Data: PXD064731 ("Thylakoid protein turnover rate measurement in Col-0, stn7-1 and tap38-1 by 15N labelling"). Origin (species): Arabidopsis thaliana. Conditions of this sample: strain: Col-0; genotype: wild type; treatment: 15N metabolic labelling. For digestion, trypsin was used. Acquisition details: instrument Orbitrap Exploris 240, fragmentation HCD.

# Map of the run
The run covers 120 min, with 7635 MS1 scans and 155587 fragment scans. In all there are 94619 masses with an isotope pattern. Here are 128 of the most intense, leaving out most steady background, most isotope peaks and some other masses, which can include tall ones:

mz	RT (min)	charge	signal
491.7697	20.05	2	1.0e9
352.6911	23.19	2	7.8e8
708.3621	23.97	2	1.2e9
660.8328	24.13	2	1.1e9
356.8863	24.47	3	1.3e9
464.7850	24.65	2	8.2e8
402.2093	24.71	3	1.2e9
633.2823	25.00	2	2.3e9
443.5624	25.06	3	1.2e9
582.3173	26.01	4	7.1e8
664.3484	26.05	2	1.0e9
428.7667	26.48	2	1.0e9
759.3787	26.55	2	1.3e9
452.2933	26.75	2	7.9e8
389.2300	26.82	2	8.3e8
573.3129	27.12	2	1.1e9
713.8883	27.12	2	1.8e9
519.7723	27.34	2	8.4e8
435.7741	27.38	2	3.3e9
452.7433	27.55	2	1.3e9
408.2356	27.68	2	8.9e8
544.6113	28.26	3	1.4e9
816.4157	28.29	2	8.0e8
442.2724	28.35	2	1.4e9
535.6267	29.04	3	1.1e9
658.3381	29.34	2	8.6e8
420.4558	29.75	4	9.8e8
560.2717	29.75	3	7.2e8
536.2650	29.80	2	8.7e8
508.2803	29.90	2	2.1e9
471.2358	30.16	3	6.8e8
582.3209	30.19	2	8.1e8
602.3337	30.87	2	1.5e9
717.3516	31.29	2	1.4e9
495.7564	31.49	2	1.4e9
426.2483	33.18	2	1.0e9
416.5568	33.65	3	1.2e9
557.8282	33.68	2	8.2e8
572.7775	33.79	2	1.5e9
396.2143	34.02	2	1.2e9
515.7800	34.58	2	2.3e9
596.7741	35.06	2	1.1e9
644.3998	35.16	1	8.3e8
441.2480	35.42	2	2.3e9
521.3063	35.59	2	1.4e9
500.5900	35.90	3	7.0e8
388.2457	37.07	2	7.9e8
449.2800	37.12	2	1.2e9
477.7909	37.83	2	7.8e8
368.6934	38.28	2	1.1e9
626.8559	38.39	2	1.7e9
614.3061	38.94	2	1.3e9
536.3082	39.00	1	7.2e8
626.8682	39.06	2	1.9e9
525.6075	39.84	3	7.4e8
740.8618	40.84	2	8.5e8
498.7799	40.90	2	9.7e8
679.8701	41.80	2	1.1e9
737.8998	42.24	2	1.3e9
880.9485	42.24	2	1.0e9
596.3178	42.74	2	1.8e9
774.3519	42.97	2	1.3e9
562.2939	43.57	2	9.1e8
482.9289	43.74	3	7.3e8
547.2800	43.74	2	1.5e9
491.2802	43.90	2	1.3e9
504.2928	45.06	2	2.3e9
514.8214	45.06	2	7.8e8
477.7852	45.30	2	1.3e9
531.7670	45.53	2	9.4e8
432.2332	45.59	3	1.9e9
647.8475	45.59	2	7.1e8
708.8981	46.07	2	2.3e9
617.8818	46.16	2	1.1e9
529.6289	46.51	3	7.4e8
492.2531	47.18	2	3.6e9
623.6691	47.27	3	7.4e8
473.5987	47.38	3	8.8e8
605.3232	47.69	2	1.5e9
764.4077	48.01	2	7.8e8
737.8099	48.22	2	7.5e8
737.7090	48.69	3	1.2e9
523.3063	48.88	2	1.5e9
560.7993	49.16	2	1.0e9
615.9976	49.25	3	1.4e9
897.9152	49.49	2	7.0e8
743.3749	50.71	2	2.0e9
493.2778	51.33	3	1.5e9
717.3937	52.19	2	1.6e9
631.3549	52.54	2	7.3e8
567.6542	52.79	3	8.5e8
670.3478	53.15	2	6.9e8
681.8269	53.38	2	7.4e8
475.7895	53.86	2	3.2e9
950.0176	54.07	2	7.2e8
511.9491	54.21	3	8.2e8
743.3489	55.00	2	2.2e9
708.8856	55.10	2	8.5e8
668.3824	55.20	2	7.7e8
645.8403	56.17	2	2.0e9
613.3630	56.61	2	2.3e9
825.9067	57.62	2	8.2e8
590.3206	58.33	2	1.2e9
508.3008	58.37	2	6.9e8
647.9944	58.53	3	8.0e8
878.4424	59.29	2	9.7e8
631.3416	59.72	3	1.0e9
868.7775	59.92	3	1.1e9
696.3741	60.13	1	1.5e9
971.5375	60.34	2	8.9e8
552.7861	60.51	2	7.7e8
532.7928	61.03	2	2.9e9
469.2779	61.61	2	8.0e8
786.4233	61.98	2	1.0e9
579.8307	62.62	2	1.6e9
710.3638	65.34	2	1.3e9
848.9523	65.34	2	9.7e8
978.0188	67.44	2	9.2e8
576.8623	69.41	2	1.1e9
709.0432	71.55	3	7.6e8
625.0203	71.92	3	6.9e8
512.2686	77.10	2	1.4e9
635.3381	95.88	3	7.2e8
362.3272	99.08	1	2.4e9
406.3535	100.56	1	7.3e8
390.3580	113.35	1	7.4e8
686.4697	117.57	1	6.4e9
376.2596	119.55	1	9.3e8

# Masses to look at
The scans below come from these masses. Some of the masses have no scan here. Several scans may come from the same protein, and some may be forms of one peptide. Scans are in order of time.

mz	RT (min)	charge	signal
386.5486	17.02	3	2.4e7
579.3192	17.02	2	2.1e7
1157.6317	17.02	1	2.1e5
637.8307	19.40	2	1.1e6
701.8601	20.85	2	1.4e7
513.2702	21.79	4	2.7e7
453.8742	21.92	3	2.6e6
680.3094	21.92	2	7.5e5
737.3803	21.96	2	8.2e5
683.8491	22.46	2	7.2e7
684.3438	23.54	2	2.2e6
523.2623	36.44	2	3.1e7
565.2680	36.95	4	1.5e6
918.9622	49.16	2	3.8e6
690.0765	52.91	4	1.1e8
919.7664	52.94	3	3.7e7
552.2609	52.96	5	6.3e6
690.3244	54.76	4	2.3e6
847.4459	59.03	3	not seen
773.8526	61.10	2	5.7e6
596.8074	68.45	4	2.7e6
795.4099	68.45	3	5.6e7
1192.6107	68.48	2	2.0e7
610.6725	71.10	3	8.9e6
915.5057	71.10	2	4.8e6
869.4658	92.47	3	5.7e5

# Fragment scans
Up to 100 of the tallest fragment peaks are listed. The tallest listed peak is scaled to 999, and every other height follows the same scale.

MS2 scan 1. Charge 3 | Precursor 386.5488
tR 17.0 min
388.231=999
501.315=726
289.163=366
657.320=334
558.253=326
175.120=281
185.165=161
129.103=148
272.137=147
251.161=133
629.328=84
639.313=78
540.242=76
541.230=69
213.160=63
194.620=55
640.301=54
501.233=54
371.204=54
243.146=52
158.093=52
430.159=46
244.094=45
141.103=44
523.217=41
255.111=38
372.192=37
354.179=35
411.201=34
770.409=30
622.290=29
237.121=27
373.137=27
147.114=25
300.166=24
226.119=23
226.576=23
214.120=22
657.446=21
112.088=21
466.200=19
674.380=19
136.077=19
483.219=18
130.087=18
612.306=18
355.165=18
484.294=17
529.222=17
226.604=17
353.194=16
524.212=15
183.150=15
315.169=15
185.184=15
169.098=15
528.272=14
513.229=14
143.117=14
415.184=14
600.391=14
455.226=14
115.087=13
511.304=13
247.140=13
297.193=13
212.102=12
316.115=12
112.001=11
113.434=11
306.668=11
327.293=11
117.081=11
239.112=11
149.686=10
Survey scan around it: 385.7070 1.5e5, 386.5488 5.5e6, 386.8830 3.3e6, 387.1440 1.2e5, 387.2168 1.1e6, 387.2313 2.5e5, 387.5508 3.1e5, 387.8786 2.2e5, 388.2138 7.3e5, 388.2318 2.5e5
Leading candidate: KNEEGVIVNR
Assignment confidence: 99%
Fragment assignments: 175.120 [y1], 289.163 [y2], 388.231 [y3], 194.620 [y3(2+)], 501.315 [y4], 251.161 [y4(2+)], 600.391 [y5], 243.146 [b2], 372.192 [b3], 501.233 [b4], 558.253 [b5], 657.320 [b6], 770.409 [b7], 158.093 [y1-NH3], 272.137 [y2-NH3], 371.204 [y3-NH3], 484.294 [y4-NH3], 226.119 [b2-NH3], 354.179 [b3-H2O], 355.165 [b3-NH3], 483.219 [b4-H2O], 540.242 [b5-H2O], 541.230 [b5-NH3], 639.313 [b6-H2O], 640.301 [b6-NH3], 629.328 [a6], 185.165 [internal-VI-CO], 213.160 [internal-VI], 214.120 [internal-VN], 244.094 [internal-NE], 316.115 [internal-EEG], 373.137 [internal-NEE], 415.184 [internal-EEGV], 430.159 [internal-NEEG], 112.088 [R-NH3 immonium]

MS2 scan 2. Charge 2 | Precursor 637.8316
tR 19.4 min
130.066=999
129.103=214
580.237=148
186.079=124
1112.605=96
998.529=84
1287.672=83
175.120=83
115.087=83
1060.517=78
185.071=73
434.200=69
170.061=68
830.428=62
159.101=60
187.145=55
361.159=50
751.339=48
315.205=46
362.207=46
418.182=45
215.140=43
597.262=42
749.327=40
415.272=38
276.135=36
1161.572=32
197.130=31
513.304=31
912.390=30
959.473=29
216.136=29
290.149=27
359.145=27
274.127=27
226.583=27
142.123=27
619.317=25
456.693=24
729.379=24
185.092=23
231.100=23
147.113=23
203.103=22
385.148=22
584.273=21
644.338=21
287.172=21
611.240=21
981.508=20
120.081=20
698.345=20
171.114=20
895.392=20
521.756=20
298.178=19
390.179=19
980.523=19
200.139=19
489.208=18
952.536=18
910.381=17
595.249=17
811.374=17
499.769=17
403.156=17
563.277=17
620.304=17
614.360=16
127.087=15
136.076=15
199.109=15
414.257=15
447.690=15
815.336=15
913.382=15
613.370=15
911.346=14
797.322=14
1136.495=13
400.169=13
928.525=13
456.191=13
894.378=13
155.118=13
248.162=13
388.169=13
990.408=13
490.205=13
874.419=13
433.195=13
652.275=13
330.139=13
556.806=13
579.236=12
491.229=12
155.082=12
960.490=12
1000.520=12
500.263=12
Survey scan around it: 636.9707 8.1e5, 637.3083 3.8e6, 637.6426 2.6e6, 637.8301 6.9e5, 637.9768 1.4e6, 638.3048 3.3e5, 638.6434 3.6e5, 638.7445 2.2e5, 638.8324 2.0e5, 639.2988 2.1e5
Leading candidate: ITTETDTPTPAK
Assignment confidence: 90%
Fragment assignments: 147.113 [y1], 315.205 [y3], 513.304 [y5], 614.360 [y6], 729.379 [y7], 830.428 [y8], 959.473 [y9], 1060.517 [y10], 1161.572 [y11], 215.140 [b2], 129.103 [y1-H2O], 200.139 [y2-H2O], 521.756 [y10-H2O(2+)], 197.130 [b2-H2O], 298.178 [b3-H2O], 187.145 [a2]

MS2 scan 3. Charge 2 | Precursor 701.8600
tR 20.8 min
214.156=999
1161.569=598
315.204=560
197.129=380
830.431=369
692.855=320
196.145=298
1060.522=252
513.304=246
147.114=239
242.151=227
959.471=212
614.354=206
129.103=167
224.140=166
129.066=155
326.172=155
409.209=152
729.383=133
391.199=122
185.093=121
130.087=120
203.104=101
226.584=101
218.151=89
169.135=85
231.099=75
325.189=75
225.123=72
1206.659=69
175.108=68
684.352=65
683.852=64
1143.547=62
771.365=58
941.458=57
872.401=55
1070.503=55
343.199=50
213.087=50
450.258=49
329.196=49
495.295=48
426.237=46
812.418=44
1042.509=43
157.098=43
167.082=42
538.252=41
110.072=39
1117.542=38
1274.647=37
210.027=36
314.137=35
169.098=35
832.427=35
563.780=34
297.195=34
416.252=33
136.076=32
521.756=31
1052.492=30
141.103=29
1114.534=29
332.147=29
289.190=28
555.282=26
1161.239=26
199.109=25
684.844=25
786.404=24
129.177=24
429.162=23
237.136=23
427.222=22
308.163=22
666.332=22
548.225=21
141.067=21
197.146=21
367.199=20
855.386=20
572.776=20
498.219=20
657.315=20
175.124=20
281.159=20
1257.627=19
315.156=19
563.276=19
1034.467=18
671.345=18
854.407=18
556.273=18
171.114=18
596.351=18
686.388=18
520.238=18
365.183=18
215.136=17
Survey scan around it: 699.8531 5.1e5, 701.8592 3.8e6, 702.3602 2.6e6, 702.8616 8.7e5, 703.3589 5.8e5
Relative to scan 2, this peptide measures about 128.06 Da heavier. The peaks in common include that scan's y3, y5, y6, y7, y8, y9, y10 and y11. Moved by the same mass: that scan's b2 to 343.199 (b3 here).
Leading candidate: QITTETDTPTPAK
Assignment confidence: 99%
Fragment assignments: 147.114 [y1], 218.151 [y2], 315.204 [y3], 416.252 [y4], 513.304 [y5], 614.354 [y6], 729.383 [y7], 830.431 [y8], 959.471 [y9], 1060.522 [y10], 1161.569 [y11], 1274.647 [y12], 242.151 [b2], 343.199 [b3], 129.103 [y1-H2O], 130.087 [y1-NH3], 297.195 [y3-H2O], 495.295 [y5-H2O], 812.418 [y8-H2O], 941.458 [y9-H2O], 1042.509 [y10-H2O], 521.756 [y10-H2O(2+)], 572.776 [y11-NH3(2+)], 1257.627 [y12-NH3], 224.140 [b2-H2O], 225.123 [b2-NH3], 325.189 [b3-H2O], 326.172 [b3-NH3], 426.237 [b4-H2O], 427.222 [b4-NH3], 555.282 [b5-H2O], 657.315 [b6-NH3], 872.401 [b8-H2O], 1070.503 [b10-H2O], 214.156 [a2], 692.855 [prec-H2O(2+)], 141.103 [internal-PA-CO], 169.098 [internal-PA], 171.114 [internal-TP-CO], 175.108 [internal-TT-CO], 185.093 [internal-TT-H2O], 199.109 [internal-TP], 203.104 [internal-TT], 213.087 [internal-TE-H2O], 231.099 [internal-TE], 314.137 [internal-DTP], 332.147 [internal-TTE], 367.199 [internal-PTPA]

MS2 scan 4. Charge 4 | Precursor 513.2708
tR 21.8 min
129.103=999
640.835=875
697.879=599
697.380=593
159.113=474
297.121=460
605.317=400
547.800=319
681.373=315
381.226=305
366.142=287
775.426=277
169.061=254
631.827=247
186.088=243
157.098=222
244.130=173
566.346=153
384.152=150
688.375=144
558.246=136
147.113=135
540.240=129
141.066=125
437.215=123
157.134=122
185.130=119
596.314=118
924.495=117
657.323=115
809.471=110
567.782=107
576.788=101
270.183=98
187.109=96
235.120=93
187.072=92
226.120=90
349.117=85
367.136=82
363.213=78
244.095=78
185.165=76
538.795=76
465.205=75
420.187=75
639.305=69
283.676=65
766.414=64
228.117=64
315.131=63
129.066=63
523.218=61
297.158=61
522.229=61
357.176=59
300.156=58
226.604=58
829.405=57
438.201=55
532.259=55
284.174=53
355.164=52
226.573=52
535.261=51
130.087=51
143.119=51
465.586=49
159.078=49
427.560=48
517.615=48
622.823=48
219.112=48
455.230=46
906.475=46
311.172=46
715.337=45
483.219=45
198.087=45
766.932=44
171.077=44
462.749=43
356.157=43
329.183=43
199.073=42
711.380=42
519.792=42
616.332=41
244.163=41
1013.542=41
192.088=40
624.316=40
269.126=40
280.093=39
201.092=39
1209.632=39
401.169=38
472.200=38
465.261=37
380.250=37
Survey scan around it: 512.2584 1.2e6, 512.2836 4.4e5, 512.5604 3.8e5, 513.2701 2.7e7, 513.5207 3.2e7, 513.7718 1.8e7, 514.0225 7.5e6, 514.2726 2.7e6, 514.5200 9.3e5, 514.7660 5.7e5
Leading candidate: EGQSVGVIADGIDKN[Deamidated]GKPHK
Assignment confidence: 99%
Fragment assignments: 147.113 [y1], 284.174 [y2], 381.226 [y3], 566.346 [y5], 283.676 [y5(2+)], 681.373 [y6], 809.471 [y7], 924.495 [y8], 462.749 [y8(2+)], 547.800 [y10(2+)], 1209.632 [y11], 605.317 [y11(2+)], 640.835 [y12(2+)], 427.560 [y12(3+)], 697.380 [y13(2+)], 465.261 [y13(3+)], 775.426 [y15(2+)], 187.072 [b2], 315.131 [b3], 558.246 [b6], 657.323 [b7], 129.103 [y1-H2O], 130.087 [y1-NH3], 363.213 [y3-H2O], 906.475 [y8-H2O], 538.795 [y10-H2O(2+)], 596.314 [y11-H2O(2+)], 631.827 [y12-H2O(2+)], 688.375 [y13-H2O(2+)], 766.414 [y15-H2O(2+)], 169.061 [b2-H2O], 297.121 [b3-H2O], 384.152 [b4-H2O], 483.219 [b5-H2O], 540.240 [b6-H2O], 639.305 [b7-H2O], 159.078 [a2], 157.098 [internal-VG], 157.134 [internal-IA-CO], 159.113 [internal-SV-CO], 185.130 [internal-IA], 186.088 [internal-GQ], 187.109 [internal-SV], 235.120 [internal-PH], 244.095 [internal-ADG], 244.130 [internal-DK], 270.183 [internal-GVI], 300.156 [internal-IAD], 357.176 [internal-IADG], 401.169 [internal-DGID], 697.879 [y13(2+) M+1]

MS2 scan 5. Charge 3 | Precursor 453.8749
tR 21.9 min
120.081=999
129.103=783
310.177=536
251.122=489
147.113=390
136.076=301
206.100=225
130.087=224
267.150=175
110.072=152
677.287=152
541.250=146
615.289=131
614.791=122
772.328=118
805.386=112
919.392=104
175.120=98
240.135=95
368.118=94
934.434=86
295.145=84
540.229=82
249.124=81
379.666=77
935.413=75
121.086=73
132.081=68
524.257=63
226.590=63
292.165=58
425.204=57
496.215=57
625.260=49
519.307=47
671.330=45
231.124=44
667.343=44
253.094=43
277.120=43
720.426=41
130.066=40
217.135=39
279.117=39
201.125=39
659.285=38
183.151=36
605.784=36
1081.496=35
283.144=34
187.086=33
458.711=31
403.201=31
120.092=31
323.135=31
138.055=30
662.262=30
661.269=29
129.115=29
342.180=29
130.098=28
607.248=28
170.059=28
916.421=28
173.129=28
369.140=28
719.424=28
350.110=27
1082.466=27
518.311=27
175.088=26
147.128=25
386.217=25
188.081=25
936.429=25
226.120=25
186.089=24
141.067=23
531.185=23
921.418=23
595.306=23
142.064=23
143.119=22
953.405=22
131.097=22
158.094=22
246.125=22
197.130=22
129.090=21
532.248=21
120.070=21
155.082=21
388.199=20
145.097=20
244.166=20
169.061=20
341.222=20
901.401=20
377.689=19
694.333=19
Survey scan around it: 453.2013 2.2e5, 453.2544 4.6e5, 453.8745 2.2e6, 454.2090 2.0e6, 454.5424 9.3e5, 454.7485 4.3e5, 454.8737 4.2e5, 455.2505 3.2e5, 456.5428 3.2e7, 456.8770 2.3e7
Leading candidate: MFFEKHDDYK
Assignment confidence: 99%
Fragment assignments: 147.113 [y1], 310.177 [y2], 425.204 [y3], 540.229 [y4], 677.287 [y5], 805.386 [y6], 403.201 [y6(2+)], 934.434 [y7], 1081.496 [y8], 541.250 [y8(2+)], 614.791 [y9(2+)], 279.117 [b2], 935.413 [b7], 607.248 [b9(2+)], 129.103 [y1-H2O], 130.087 [y1-NH3], 292.165 [y2-H2O], 659.285 [y5-H2O], 916.421 [y7-H2O], 458.711 [y7-H2O(2+)], 532.248 [y8-H2O(2+)], 605.784 [y9-H2O(2+)], 251.122 [a2], 249.124 [internal-FE-CO], 253.094 [internal-HD], 267.150 [internal-FF-CO], 277.120 [internal-FE], 295.145 [internal-FF], 368.118 [internal-HDD], 496.215 [internal-KHDD], 531.185 [internal-HDDY], 110.072 [H immonium], 120.081 [F immonium], 136.076 [Y immonium], 121.086 [F immonium M+1], 615.289 [y9(2+) M+1]

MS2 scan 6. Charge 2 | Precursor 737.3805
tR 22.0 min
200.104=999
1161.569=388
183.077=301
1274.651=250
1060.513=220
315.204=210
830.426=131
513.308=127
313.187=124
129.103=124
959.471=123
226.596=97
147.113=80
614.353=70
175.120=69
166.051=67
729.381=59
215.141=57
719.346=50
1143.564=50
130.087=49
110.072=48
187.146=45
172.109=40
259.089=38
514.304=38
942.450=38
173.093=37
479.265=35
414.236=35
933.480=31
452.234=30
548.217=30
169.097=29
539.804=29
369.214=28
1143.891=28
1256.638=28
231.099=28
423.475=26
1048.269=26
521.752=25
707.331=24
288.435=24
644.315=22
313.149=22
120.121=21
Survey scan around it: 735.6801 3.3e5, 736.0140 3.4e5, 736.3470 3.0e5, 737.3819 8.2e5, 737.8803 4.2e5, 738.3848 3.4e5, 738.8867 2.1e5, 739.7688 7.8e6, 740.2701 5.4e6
Compared with scan 3, this peptide measures about 71.04 Da heavier. Shared peaks include scan 3's y5, y6, y7, y8, y9, y10, y11 and y12. Shifted by that mass: that scan's b2 to 313.187 (b3 here), b3 to 414.236 (b4 here).
Leading candidate: AQITTETDTPTPAK
Assignment confidence: 99%
Fragment assignments: 147.113 [y1], 315.204 [y3], 513.308 [y5], 614.353 [y6], 729.381 [y7], 830.426 [y8], 959.471 [y9], 1060.513 [y10], 1161.569 [y11], 1274.651 [y12], 200.104 [b2], 313.187 [b3], 414.236 [b4], 129.103 [y1-H2O], 130.087 [y1-NH3], 942.450 [y9-NH3], 521.752 [y10-H2O(2+)], 1143.564 [y11-H2O], 1256.638 [y12-H2O], 183.077 [b2-NH3], 172.109 [a2], 169.097 [internal-PA], 187.146 [internal-IT-CO], 215.141 [internal-IT], 231.099 [internal-TE]

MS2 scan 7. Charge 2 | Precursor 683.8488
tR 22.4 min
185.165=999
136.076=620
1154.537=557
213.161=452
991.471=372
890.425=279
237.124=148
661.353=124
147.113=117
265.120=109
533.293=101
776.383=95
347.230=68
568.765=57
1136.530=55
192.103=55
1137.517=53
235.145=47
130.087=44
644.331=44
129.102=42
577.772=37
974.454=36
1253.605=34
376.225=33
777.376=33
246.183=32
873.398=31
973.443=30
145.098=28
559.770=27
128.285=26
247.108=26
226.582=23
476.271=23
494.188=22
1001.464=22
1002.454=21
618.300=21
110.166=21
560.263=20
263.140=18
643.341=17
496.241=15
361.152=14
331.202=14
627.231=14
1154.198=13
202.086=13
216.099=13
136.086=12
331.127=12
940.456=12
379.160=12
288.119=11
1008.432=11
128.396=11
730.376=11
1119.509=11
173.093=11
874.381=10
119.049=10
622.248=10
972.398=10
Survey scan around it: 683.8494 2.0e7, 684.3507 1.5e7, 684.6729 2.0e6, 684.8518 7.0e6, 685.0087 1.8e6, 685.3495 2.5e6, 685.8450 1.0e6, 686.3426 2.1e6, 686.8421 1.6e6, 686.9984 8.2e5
Leading candidate: LVYTNDQGETVK
Assignment confidence: 99%
Fragment assignments: 147.113 [y1], 246.183 [y2], 347.230 [y3], 476.271 [y4], 533.293 [y5], 661.353 [y6], 776.383 [y7], 890.425 [y8], 991.471 [y9], 496.241 [y9(2+)], 1154.537 [y10], 577.772 [y10(2+)], 1253.605 [y11], 213.161 [b2], 376.225 [b3], 129.102 [y1-H2O], 130.087 [y1-NH3], 643.341 [y6-H2O], 644.331 [y6-NH3], 974.454 [y9-NH3], 1136.530 [y10-H2O], 1137.517 [y10-NH3], 568.765 [y10-H2O(2+)], 618.300 [y11-H2O(2+)], 1002.454 [b9-H2O], 185.165 [a2], 216.099 [internal-TN], 235.145 [internal-VY-CO], 237.124 [internal-YT-CO], 247.108 [internal-YT-H2O], 263.140 [internal-VY], 265.120 [internal-YT], 288.119 [internal-GET], 331.127 [internal-TND], 361.152 [internal-YTN-H2O], 379.160 [internal-YTN], 494.188 [internal-YTND], 136.076 [Y immonium]

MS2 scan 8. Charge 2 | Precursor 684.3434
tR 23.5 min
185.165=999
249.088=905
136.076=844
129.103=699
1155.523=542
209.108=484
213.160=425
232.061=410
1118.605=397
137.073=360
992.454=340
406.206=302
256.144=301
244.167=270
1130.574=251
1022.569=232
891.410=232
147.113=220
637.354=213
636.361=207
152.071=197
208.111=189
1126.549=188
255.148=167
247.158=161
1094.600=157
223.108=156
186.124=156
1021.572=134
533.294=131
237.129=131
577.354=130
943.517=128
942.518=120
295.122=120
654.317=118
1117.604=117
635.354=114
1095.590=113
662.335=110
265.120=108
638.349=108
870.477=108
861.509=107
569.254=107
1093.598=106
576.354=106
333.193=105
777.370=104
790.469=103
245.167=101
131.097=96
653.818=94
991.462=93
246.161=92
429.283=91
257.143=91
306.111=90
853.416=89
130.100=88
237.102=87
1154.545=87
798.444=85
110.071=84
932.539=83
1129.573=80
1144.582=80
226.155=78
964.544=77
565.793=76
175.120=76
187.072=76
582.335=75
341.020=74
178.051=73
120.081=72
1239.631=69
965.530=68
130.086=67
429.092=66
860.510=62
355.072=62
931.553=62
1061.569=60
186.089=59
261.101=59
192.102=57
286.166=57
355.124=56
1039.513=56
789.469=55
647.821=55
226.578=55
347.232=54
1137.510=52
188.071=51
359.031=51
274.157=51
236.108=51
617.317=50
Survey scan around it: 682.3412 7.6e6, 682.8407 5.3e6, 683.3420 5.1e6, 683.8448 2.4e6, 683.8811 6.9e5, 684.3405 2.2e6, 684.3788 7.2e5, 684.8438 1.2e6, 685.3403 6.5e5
Against scan 7, the neutral mass is about 0.99 Da heavier. Shared peaks include scan 7's b2, y1, y3 and y5. Shifted by that mass: that scan's y6 to 662.335, y7 to 777.370, y8 to 891.410, y9 to 992.454, y10 to 1155.523.
Leading candidate: LVYTNDQ[Deamidated]GETVK
Assignment confidence: 98%
Fragment assignments: 147.113 [y1], 347.232 [y3], 533.294 [y5], 662.335 [y6], 777.370 [y7], 891.410 [y8], 992.454 [y9], 1155.523 [y10], 213.160 [b2], 129.103 [y1-H2O], 130.086 [y1-NH3], 1137.510 [y10-H2O], 569.254 [y10-H2O(2+)], 185.165 [a2], 136.076 [Y immonium]

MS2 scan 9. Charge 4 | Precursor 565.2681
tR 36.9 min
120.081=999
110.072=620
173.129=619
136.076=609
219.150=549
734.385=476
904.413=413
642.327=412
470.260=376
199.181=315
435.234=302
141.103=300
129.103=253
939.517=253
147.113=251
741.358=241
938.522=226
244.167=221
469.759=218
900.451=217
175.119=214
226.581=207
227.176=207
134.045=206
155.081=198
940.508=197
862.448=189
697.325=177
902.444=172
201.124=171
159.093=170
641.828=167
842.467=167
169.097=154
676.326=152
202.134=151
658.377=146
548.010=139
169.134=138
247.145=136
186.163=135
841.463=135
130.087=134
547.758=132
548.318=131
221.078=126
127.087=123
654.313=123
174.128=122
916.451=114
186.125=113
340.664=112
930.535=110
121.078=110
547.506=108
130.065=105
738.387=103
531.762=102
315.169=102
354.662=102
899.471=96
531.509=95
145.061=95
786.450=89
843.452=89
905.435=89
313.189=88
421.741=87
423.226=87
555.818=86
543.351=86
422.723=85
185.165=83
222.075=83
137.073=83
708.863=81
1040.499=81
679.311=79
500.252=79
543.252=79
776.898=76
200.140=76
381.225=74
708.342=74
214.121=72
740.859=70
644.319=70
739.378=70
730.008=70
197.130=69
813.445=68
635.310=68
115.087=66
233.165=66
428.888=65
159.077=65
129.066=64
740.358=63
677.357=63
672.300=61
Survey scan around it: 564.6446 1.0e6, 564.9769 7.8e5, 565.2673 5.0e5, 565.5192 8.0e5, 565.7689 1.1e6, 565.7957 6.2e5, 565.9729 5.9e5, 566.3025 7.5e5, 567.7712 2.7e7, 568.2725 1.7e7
Leading candidate: APGETWHM[Oxidation]VFSHQGEIPYR
Assignment confidence: 95%
Fragment assignments: 175.119 [y1], 435.234 [y3], 548.318 [y4], 677.357 [y5], 734.385 [y6], 862.448 [y7], 500.252 [y8(2+)], 740.358 [y12(2+)], 635.310 [y15(3+)], 697.325 [y17(3+)], 547.506 [y18(4+)], 169.097 [b2], 422.723 [y7-H2O(2+)], 141.103 [a2], 110.072 [H immonium], 120.081 [F immonium], 136.076 [Y immonium], 159.093 [W immonium], 423.226 [y7-H2O(2+) M+1], 547.758 [y18(4+) M+1], 548.010 [y18(4+) M+2], 740.859 [y12(2+) M+1]

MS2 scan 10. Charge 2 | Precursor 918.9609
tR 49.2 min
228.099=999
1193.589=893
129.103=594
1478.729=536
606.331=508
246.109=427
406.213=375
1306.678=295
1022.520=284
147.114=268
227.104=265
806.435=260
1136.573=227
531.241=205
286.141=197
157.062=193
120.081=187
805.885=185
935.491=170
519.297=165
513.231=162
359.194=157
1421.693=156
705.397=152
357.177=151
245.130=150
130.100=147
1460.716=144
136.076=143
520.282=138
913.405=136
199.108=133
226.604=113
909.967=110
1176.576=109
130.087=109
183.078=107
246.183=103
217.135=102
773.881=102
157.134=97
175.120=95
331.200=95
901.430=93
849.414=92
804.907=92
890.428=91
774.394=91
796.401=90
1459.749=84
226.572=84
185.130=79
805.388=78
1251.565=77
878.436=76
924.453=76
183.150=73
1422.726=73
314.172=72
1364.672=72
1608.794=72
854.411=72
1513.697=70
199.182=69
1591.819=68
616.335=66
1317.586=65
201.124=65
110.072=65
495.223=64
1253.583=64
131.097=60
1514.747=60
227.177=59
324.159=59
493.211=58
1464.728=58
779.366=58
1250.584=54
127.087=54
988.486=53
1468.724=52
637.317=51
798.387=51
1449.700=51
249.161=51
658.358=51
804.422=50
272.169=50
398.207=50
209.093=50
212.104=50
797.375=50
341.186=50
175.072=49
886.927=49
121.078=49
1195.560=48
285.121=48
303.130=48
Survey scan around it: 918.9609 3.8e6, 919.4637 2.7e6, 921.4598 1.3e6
Leading candidate: SSALGDLGNSETVSLC[Carbamidomethyl]VK
Assignment confidence: 99%
Fragment assignments: 147.114 [y1], 246.183 [y2], 406.213 [y3], 519.297 [y4], 606.331 [y5], 705.397 [y6], 935.491 [y8], 1022.520 [y9], 1136.573 [y10], 1193.589 [y11], 1306.678 [y12], 1421.693 [y13], 1478.729 [y14], 1591.819 [y15], 796.401 [y15(2+)], 175.072 [b2], 246.109 [b3], 359.194 [b4], 531.241 [b6], 129.103 [y1-H2O], 130.087 [y1-NH3], 1176.576 [y11-NH3], 1460.716 [y14-H2O], 157.062 [b2-H2O], 228.099 [b3-H2O], 341.186 [b4-H2O], 398.207 [b5-H2O], 513.231 [b6-H2O], 797.375 [b9-H2O], 331.200 [a4], 157.134 [internal-AL-CO], 185.130 [internal-AL], 201.124 [internal-TV], 286.141 [internal-LGD], 357.177 [internal-ALGD]

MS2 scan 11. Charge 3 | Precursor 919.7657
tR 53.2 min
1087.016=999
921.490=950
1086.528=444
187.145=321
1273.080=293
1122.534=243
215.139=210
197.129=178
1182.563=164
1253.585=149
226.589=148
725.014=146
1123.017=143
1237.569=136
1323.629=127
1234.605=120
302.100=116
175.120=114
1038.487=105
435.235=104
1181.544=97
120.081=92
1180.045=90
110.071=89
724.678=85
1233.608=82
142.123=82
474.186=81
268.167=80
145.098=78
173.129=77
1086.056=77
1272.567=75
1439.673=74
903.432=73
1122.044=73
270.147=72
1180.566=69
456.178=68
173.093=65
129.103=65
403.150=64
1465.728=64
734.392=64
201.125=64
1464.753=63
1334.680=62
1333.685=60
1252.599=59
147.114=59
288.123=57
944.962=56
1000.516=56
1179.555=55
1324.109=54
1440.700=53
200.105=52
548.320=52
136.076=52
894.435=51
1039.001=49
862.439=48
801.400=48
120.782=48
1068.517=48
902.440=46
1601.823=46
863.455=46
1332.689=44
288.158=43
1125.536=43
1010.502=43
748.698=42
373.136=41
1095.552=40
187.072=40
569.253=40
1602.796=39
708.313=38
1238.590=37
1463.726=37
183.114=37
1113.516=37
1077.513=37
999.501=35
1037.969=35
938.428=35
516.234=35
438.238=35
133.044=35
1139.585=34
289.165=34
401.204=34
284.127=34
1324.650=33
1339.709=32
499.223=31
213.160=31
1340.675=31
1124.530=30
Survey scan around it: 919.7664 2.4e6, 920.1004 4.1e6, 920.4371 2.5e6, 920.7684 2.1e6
Compared with scan 9, the neutral mass is about 499.23 Da heavier. Shared peaks include scan 9's y1, y3, y4, y6 and y7.
Leading candidate: ITADDAPGETWHMVFSHQGEIPYR
Assignment confidence: 99%
Fragment assignments: 175.120 [y1], 435.235 [y3], 548.320 [y4], 734.392 [y6], 862.439 [y7], 999.501 [y8], 1086.528 [y9], 1233.608 [y10], 1332.689 [y11], 1463.726 [y12], 215.139 [b2], 401.204 [b4], 516.234 [b5], 1068.517 [y9-H2O], 1077.513 [y18-NH3(2+)], 197.129 [b2-H2O], 268.167 [b3-H2O], 569.253 [b6-H2O], 187.145 [a2], 284.127 [internal-DAP], 302.100 [internal-ADD], 373.136 [internal-ADDA], 403.150 [internal-TADD], 708.313 [internal-PGETWH], 110.071 [H immonium], 120.081 [F immonium], 136.076 [Y immonium], 1234.605 [y10 M+1], 1333.685 [y11 M+1], 1334.680 [y11 M+2]

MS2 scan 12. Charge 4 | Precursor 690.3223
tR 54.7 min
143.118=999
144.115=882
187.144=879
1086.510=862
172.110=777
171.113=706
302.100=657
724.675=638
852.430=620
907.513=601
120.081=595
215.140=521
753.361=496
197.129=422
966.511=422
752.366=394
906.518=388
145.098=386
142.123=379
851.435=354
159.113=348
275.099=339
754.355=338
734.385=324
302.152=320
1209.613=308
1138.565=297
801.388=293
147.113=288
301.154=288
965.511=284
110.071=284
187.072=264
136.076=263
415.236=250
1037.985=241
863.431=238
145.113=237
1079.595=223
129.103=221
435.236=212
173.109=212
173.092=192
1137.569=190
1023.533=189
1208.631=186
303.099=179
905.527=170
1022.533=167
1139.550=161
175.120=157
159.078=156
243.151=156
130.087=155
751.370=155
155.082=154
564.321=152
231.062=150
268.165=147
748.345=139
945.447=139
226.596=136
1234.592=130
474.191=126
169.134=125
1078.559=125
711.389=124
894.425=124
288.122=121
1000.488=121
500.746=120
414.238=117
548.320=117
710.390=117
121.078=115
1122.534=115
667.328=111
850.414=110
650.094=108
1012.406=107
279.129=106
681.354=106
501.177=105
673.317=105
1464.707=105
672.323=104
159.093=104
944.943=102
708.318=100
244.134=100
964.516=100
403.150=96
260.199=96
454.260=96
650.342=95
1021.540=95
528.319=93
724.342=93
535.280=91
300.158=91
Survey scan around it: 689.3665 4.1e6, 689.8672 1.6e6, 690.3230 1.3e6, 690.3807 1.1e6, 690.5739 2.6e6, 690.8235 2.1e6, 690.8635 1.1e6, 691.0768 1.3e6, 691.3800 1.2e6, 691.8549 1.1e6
Against scan 11, the neutral mass is about 0.98 Da heavier. The peaks in common include scan 11's b2, y1, y3, y4 and y6. Moved by the same mass: scan 11's y7 to 863.431, y8 to 1000.488, y10 to 1234.592, y12 to 1464.707.
Leading candidate: ITADDAPGETWHMVFSHQ[Deamidated]GEIPYR
Assignment confidence: 99%
Fragment assignments: 175.120 [y1], 435.236 [y3], 548.320 [y4], 734.385 [y6], 863.431 [y7], 1000.488 [y8], 500.746 [y8(2+)], 1234.592 [y10], 667.328 [y11(2+)], 1464.707 [y12], 801.388 [y13(2+)], 894.425 [y14(2+)], 944.943 [y15(2+)], 673.317 [y16(3+)], 1037.985 [y17(2+)], 1086.510 [y18(2+)], 724.675 [y18(3+)], 748.345 [y19(3+)], 215.140 [b2], 724.342 [y12-NH3(2+)], 197.129 [b2-H2O], 268.165 [b3-H2O], 187.144 [a2], 288.122 [internal-TAD], 300.158 [internal-GEI], 302.100 [internal-ADD], 403.150 [internal-TADD], 708.318 [internal-PGETWH], 110.071 [H immonium], 120.081 [F immonium], 136.076 [Y immonium], 159.093 [W immonium], 945.447 [y15(2+) M+1]

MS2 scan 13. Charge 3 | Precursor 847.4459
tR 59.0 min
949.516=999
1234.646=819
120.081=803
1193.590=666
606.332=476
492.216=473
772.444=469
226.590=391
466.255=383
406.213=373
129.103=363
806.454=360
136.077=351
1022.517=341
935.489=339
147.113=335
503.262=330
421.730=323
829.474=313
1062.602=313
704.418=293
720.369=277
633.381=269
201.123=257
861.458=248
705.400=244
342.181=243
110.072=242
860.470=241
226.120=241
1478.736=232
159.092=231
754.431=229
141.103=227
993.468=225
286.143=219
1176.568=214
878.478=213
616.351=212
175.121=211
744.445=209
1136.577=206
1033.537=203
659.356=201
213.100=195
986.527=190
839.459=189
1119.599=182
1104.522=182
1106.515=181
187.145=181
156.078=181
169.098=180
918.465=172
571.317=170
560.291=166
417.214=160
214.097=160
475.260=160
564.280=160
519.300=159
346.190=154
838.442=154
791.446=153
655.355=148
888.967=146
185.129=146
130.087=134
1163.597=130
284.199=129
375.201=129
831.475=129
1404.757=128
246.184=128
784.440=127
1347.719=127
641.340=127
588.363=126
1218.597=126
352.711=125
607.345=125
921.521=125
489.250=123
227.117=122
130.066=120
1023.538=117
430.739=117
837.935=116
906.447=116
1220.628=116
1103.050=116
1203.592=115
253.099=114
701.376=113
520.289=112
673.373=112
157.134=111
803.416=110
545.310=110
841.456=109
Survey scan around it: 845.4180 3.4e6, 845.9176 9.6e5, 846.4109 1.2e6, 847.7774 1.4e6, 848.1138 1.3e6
Against scan 10, this peptide measures about 703.41 Da heavier. Shared peaks include that scan's y4, y5, y6, y8, y9, y10, y11 and y14. Moved by the same mass: scan 10's b2 to 878.478 (b8 here), b3 to 949.516 (b9 here), b4 to 1062.602 (b10 here), b6 to 1234.646 (b12 here).
Leading candidate: RLYSIASSALGDLGNSETVSLC[Carbamidomethyl]VK
Assignment confidence: 99%
Fragment assignments: 147.113 [y1], 246.184 [y2], 406.213 [y3], 519.300 [y4], 606.332 [y5], 705.400 [y6], 806.454 [y7], 935.489 [y8], 1022.517 [y9], 1136.577 [y10], 1193.590 [y11], 1478.736 [y14], 520.289 [b4], 633.381 [b5], 704.418 [b6], 352.711 [b6(2+)], 791.446 [b7], 878.478 [b8], 949.516 [b9], 475.260 [b9(2+)], 1062.602 [b10], 1234.646 [b12], 1347.719 [b13], 1404.757 [b14], 803.416 [b16(2+)], 918.465 [b18(2+)], 129.103 [y1-H2O], 130.087 [y1-NH3], 1176.568 [y11-NH3], 503.262 [b4-NH3], 616.351 [b5-NH3], 860.470 [b8-H2O], 861.458 [b8-NH3], 430.739 [b8-H2O(2+)], 466.255 [b9-H2O(2+)], 921.521 [a9], 157.134 [internal-IA-CO], 185.129 [internal-IA], 201.123 [internal-SI], 286.143 [internal-LGD], 136.077 [Y immonium]

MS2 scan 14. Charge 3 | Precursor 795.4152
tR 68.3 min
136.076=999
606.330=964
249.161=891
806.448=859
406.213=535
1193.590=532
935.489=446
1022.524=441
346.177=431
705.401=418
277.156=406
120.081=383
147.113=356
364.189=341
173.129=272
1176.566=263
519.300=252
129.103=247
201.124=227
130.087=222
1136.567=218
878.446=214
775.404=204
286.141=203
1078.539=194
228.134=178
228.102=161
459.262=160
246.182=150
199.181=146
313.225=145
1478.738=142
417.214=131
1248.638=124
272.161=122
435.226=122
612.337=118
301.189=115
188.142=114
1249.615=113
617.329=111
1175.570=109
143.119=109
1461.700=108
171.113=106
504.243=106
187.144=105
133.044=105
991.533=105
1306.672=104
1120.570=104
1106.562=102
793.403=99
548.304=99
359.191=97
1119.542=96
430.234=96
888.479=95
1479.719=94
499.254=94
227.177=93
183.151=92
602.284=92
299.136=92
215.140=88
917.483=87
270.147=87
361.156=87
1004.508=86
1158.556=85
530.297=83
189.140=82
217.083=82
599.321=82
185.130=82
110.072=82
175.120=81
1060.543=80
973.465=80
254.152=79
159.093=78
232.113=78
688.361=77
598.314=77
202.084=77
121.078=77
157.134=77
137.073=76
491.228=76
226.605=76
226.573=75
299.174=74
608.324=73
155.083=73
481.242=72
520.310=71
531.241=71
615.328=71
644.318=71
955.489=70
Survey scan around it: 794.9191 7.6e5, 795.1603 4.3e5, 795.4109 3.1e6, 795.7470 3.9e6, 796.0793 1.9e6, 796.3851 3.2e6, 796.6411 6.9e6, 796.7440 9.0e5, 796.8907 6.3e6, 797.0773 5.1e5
Against scan 13, the neutral mass is about 156.09 Da lighter. Recurring here: that scan's y4, y5, y6, y7, y8, y9, y10 and y11. Shifted by that mass: scan 13's b4 to 364.189 (b3 here), b12 to 1078.539 (b11 here).
Leading candidate: LYSIASSALGDLGNSETVSLC[Carbamidomethyl]VK
Assignment confidence: 99%
Fragment assignments: 147.113 [y1], 246.182 [y2], 406.213 [y3], 519.300 [y4], 606.330 [y5], 705.401 [y6], 806.448 [y7], 935.489 [y8], 1022.524 [y9], 1136.567 [y10], 1193.590 [y11], 1306.672 [y12], 277.156 [b2], 364.189 [b3], 548.304 [b5], 1078.539 [b11], 129.103 [y1-H2O], 130.087 [y1-NH3], 917.483 [y8-H2O], 1004.508 [y9-H2O], 1119.542 [y10-NH3], 1175.570 [y11-H2O], 1176.566 [y11-NH3], 1461.700 [y14-NH3], 346.177 [b3-H2O], 459.262 [b4-H2O], 530.297 [b5-H2O], 617.329 [b6-H2O], 775.404 [b8-H2O], 888.479 [b9-H2O], 1060.543 [b11-H2O], 249.161 [a2], 157.134 [internal-IA-CO], 173.129 [internal-SI-CO], 185.130 [internal-IA], 201.124 [internal-SI], 202.084 [internal-NS], 217.083 [internal-SE], 254.152 [internal-SIA-H2O], 272.161 [internal-SIA], 286.141 [internal-LGD], 359.191 [internal-SIAS], 361.156 [internal-SLC[Carbamidomethyl]], 435.226 [internal-YSIA], 133.044 [C(cam) immonium], 136.076 [Y immonium]
Probable second peptide in the scan: IGGIAADLPYGWIDK, charge 2, m/z 794.92; its peaks: 171.113 [b2], 228.134 [b3], 878.446 [y7], 991.533 [y8], 1106.562 [y9], 1248.638 [y11]

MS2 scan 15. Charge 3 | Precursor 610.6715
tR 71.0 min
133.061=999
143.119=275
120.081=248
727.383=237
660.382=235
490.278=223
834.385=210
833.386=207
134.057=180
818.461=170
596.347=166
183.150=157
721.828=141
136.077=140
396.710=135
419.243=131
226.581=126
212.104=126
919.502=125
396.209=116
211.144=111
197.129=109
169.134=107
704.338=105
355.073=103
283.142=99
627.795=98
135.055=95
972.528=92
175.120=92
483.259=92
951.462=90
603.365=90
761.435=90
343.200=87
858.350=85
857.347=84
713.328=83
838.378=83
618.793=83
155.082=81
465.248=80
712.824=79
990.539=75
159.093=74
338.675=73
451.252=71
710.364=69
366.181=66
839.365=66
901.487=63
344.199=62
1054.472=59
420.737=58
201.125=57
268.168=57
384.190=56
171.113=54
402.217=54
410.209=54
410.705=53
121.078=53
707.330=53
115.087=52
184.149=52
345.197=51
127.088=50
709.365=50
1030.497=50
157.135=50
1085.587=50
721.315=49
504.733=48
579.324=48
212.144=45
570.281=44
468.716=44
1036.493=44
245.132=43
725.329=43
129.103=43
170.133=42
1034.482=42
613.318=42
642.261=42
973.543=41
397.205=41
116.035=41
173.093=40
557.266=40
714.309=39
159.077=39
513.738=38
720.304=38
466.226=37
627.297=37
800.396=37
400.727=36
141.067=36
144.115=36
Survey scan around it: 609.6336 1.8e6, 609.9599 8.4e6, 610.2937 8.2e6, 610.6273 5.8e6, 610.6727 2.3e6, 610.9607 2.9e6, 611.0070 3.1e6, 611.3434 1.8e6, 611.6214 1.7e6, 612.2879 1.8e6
Leading candidate: PNATVIMLATGTGIAPFR
Assignment confidence: 99%
Fragment assignments: 175.120 [y1], 419.243 [y3], 490.278 [y4], 603.365 [y5], 660.382 [y6], 761.435 [y7], 818.461 [y8], 919.502 [y9], 990.539 [y10], 212.104 [b2], 283.142 [b3], 384.190 [b4], 483.259 [b5], 596.347 [b6], 727.383 [b7], 402.217 [y3-NH3], 400.727 [y8-H2O(2+)], 901.487 [y9-H2O], 451.252 [y9-H2O(2+)], 972.528 [y10-H2O], 366.181 [b4-H2O], 465.248 [b5-H2O], 466.226 [b5-NH3], 579.324 [b6-NH3], 709.365 [b7-H2O], 710.364 [b7-NH3], 343.200 [internal-LATG], 344.199 [internal-VIM], 120.081 [F immonium]

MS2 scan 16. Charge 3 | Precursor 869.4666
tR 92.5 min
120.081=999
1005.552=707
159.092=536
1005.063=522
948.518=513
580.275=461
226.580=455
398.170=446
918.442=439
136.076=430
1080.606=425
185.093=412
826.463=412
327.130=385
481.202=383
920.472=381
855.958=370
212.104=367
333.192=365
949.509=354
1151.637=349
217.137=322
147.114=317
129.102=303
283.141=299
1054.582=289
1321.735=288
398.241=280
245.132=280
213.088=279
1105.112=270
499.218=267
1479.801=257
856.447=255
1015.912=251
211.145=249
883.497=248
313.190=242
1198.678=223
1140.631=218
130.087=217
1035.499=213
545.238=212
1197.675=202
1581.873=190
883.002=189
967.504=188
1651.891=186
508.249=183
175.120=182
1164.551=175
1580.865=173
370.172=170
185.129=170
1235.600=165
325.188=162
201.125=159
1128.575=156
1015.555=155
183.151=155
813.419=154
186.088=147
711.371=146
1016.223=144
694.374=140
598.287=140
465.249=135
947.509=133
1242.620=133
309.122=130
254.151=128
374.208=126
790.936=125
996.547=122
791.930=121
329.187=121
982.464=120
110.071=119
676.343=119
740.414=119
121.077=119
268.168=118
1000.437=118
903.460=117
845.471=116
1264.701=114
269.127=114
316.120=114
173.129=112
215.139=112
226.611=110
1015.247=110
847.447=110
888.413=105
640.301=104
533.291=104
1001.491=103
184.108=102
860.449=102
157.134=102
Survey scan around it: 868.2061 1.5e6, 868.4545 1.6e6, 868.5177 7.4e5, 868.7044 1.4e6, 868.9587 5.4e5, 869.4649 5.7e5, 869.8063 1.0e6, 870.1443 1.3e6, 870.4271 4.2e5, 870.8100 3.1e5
Leading candidate: DPNATVIMLATGTGIAPFRSFLWK
Assignment confidence: 99%
Fragment assignments: 147.114 [y1], 333.192 [y2], 1080.606 [y8], 1151.637 [y9], 1264.701 [y10], 1321.735 [y11], 1479.801 [y13], 740.414 [y13(2+)], 1580.865 [y14], 790.936 [y14(2+)], 1651.891 [y15], 826.463 [y15(2+)], 883.002 [y16(2+)], 948.518 [y17(2+)], 1005.063 [y18(2+)], 1054.582 [y19(2+)], 1105.112 [y20(2+)], 1140.631 [y21(2+)], 1197.675 [y22(2+)], 213.088 [b2], 327.130 [b3], 398.170 [b4], 499.218 [b5], 598.287 [b6], 711.371 [b7], 129.102 [y1-H2O], 130.087 [y1-NH3], 996.547 [y18-NH3(2+)], 309.122 [b3-H2O], 481.202 [b5-H2O], 580.275 [b6-H2O], 185.093 [a2], 370.172 [a4], 157.134 [internal-LA-CO], 173.129 [internal-TV-CO], 184.108 [internal-PN-CO], 185.129 [internal-LA], 186.088 [internal-NA], 201.125 [internal-TV], 212.104 [internal-PN], 217.137 [internal-IM-CO], 245.132 [internal-IM], 283.141 [internal-PNA], 120.081 [F immonium], 159.092 [W immonium], 883.497 [y16(2+) M+1], 1581.873 [y14 M+1]

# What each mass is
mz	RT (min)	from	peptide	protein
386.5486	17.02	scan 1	KNEEGVIVNR	LFNR2
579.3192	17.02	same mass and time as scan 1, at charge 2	KNEEGVIVNR	LFNR2
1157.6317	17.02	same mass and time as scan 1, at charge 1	KNEEGVIVNR	LFNR2
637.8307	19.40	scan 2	ITTETDTPTPAK	LFNR2
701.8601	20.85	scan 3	QITTETDTPTPAK	LFNR2
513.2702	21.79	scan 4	EGQSVGVIADGIDKN[Deamidated]GKPHK	LFNR2
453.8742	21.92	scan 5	MFFEKHDDYK	LFNR2
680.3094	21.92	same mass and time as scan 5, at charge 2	MFFEKHDDYK	LFNR2
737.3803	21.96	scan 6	AQITTETDTPTPAK	LFNR2
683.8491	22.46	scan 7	LVYTNDQGETVK	LFNR2
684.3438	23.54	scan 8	LVYTNDQ[Deamidated]GETVK	LFNR2
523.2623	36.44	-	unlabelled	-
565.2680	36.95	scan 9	APGETWHM[Oxidation]VFSHQGEIPYR	LFNR2
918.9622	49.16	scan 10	SSALGDLGNSETVSLC[Carbamidomethyl]VK	LFNR2
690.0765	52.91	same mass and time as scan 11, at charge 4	ITADDAPGETWHMVFSHQGEIPYR	LFNR2
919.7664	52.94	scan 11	ITADDAPGETWHMVFSHQGEIPYR	LFNR2
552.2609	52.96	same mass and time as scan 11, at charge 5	ITADDAPGETWHMVFSHQGEIPYR	LFNR2
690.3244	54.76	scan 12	ITADDAPGETWHMVFSHQ[Deamidated]GEIPYR	LFNR2
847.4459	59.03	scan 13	RLYSIASSALGDLGNSETVSLC[Carbamidomethyl]VK	LFNR2
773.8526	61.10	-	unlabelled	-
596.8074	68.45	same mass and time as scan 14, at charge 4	LYSIASSALGDLGNSETVSLC[Carbamidomethyl]VK	LFNR2
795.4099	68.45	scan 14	LYSIASSALGDLGNSETVSLC[Carbamidomethyl]VK	LFNR2
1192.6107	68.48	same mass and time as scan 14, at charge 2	LYSIASSALGDLGNSETVSLC[Carbamidomethyl]VK	LFNR2
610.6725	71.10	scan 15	PNATVIMLATGTGIAPFR	LFNR2
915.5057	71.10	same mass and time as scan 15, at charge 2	PNATVIMLATGTGIAPFR	LFNR2
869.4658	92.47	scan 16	DPNATVIMLATGTGIAPFRSFLWK	LFNR2

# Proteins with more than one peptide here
- Scans 1, 2, 3, 4, 5, 6, 7, 8, 9, 10, 11, 12, 13, 14, 15 and 16: 14 peptides of Ferredoxin--NADP reductase, leaf isozyme 2, chloroplastic (LFNR2, Q8W493). These scans cover residues 56-69, 77-86, 103-146, 148-171, 173-184 and 215-248 of its 369 residues.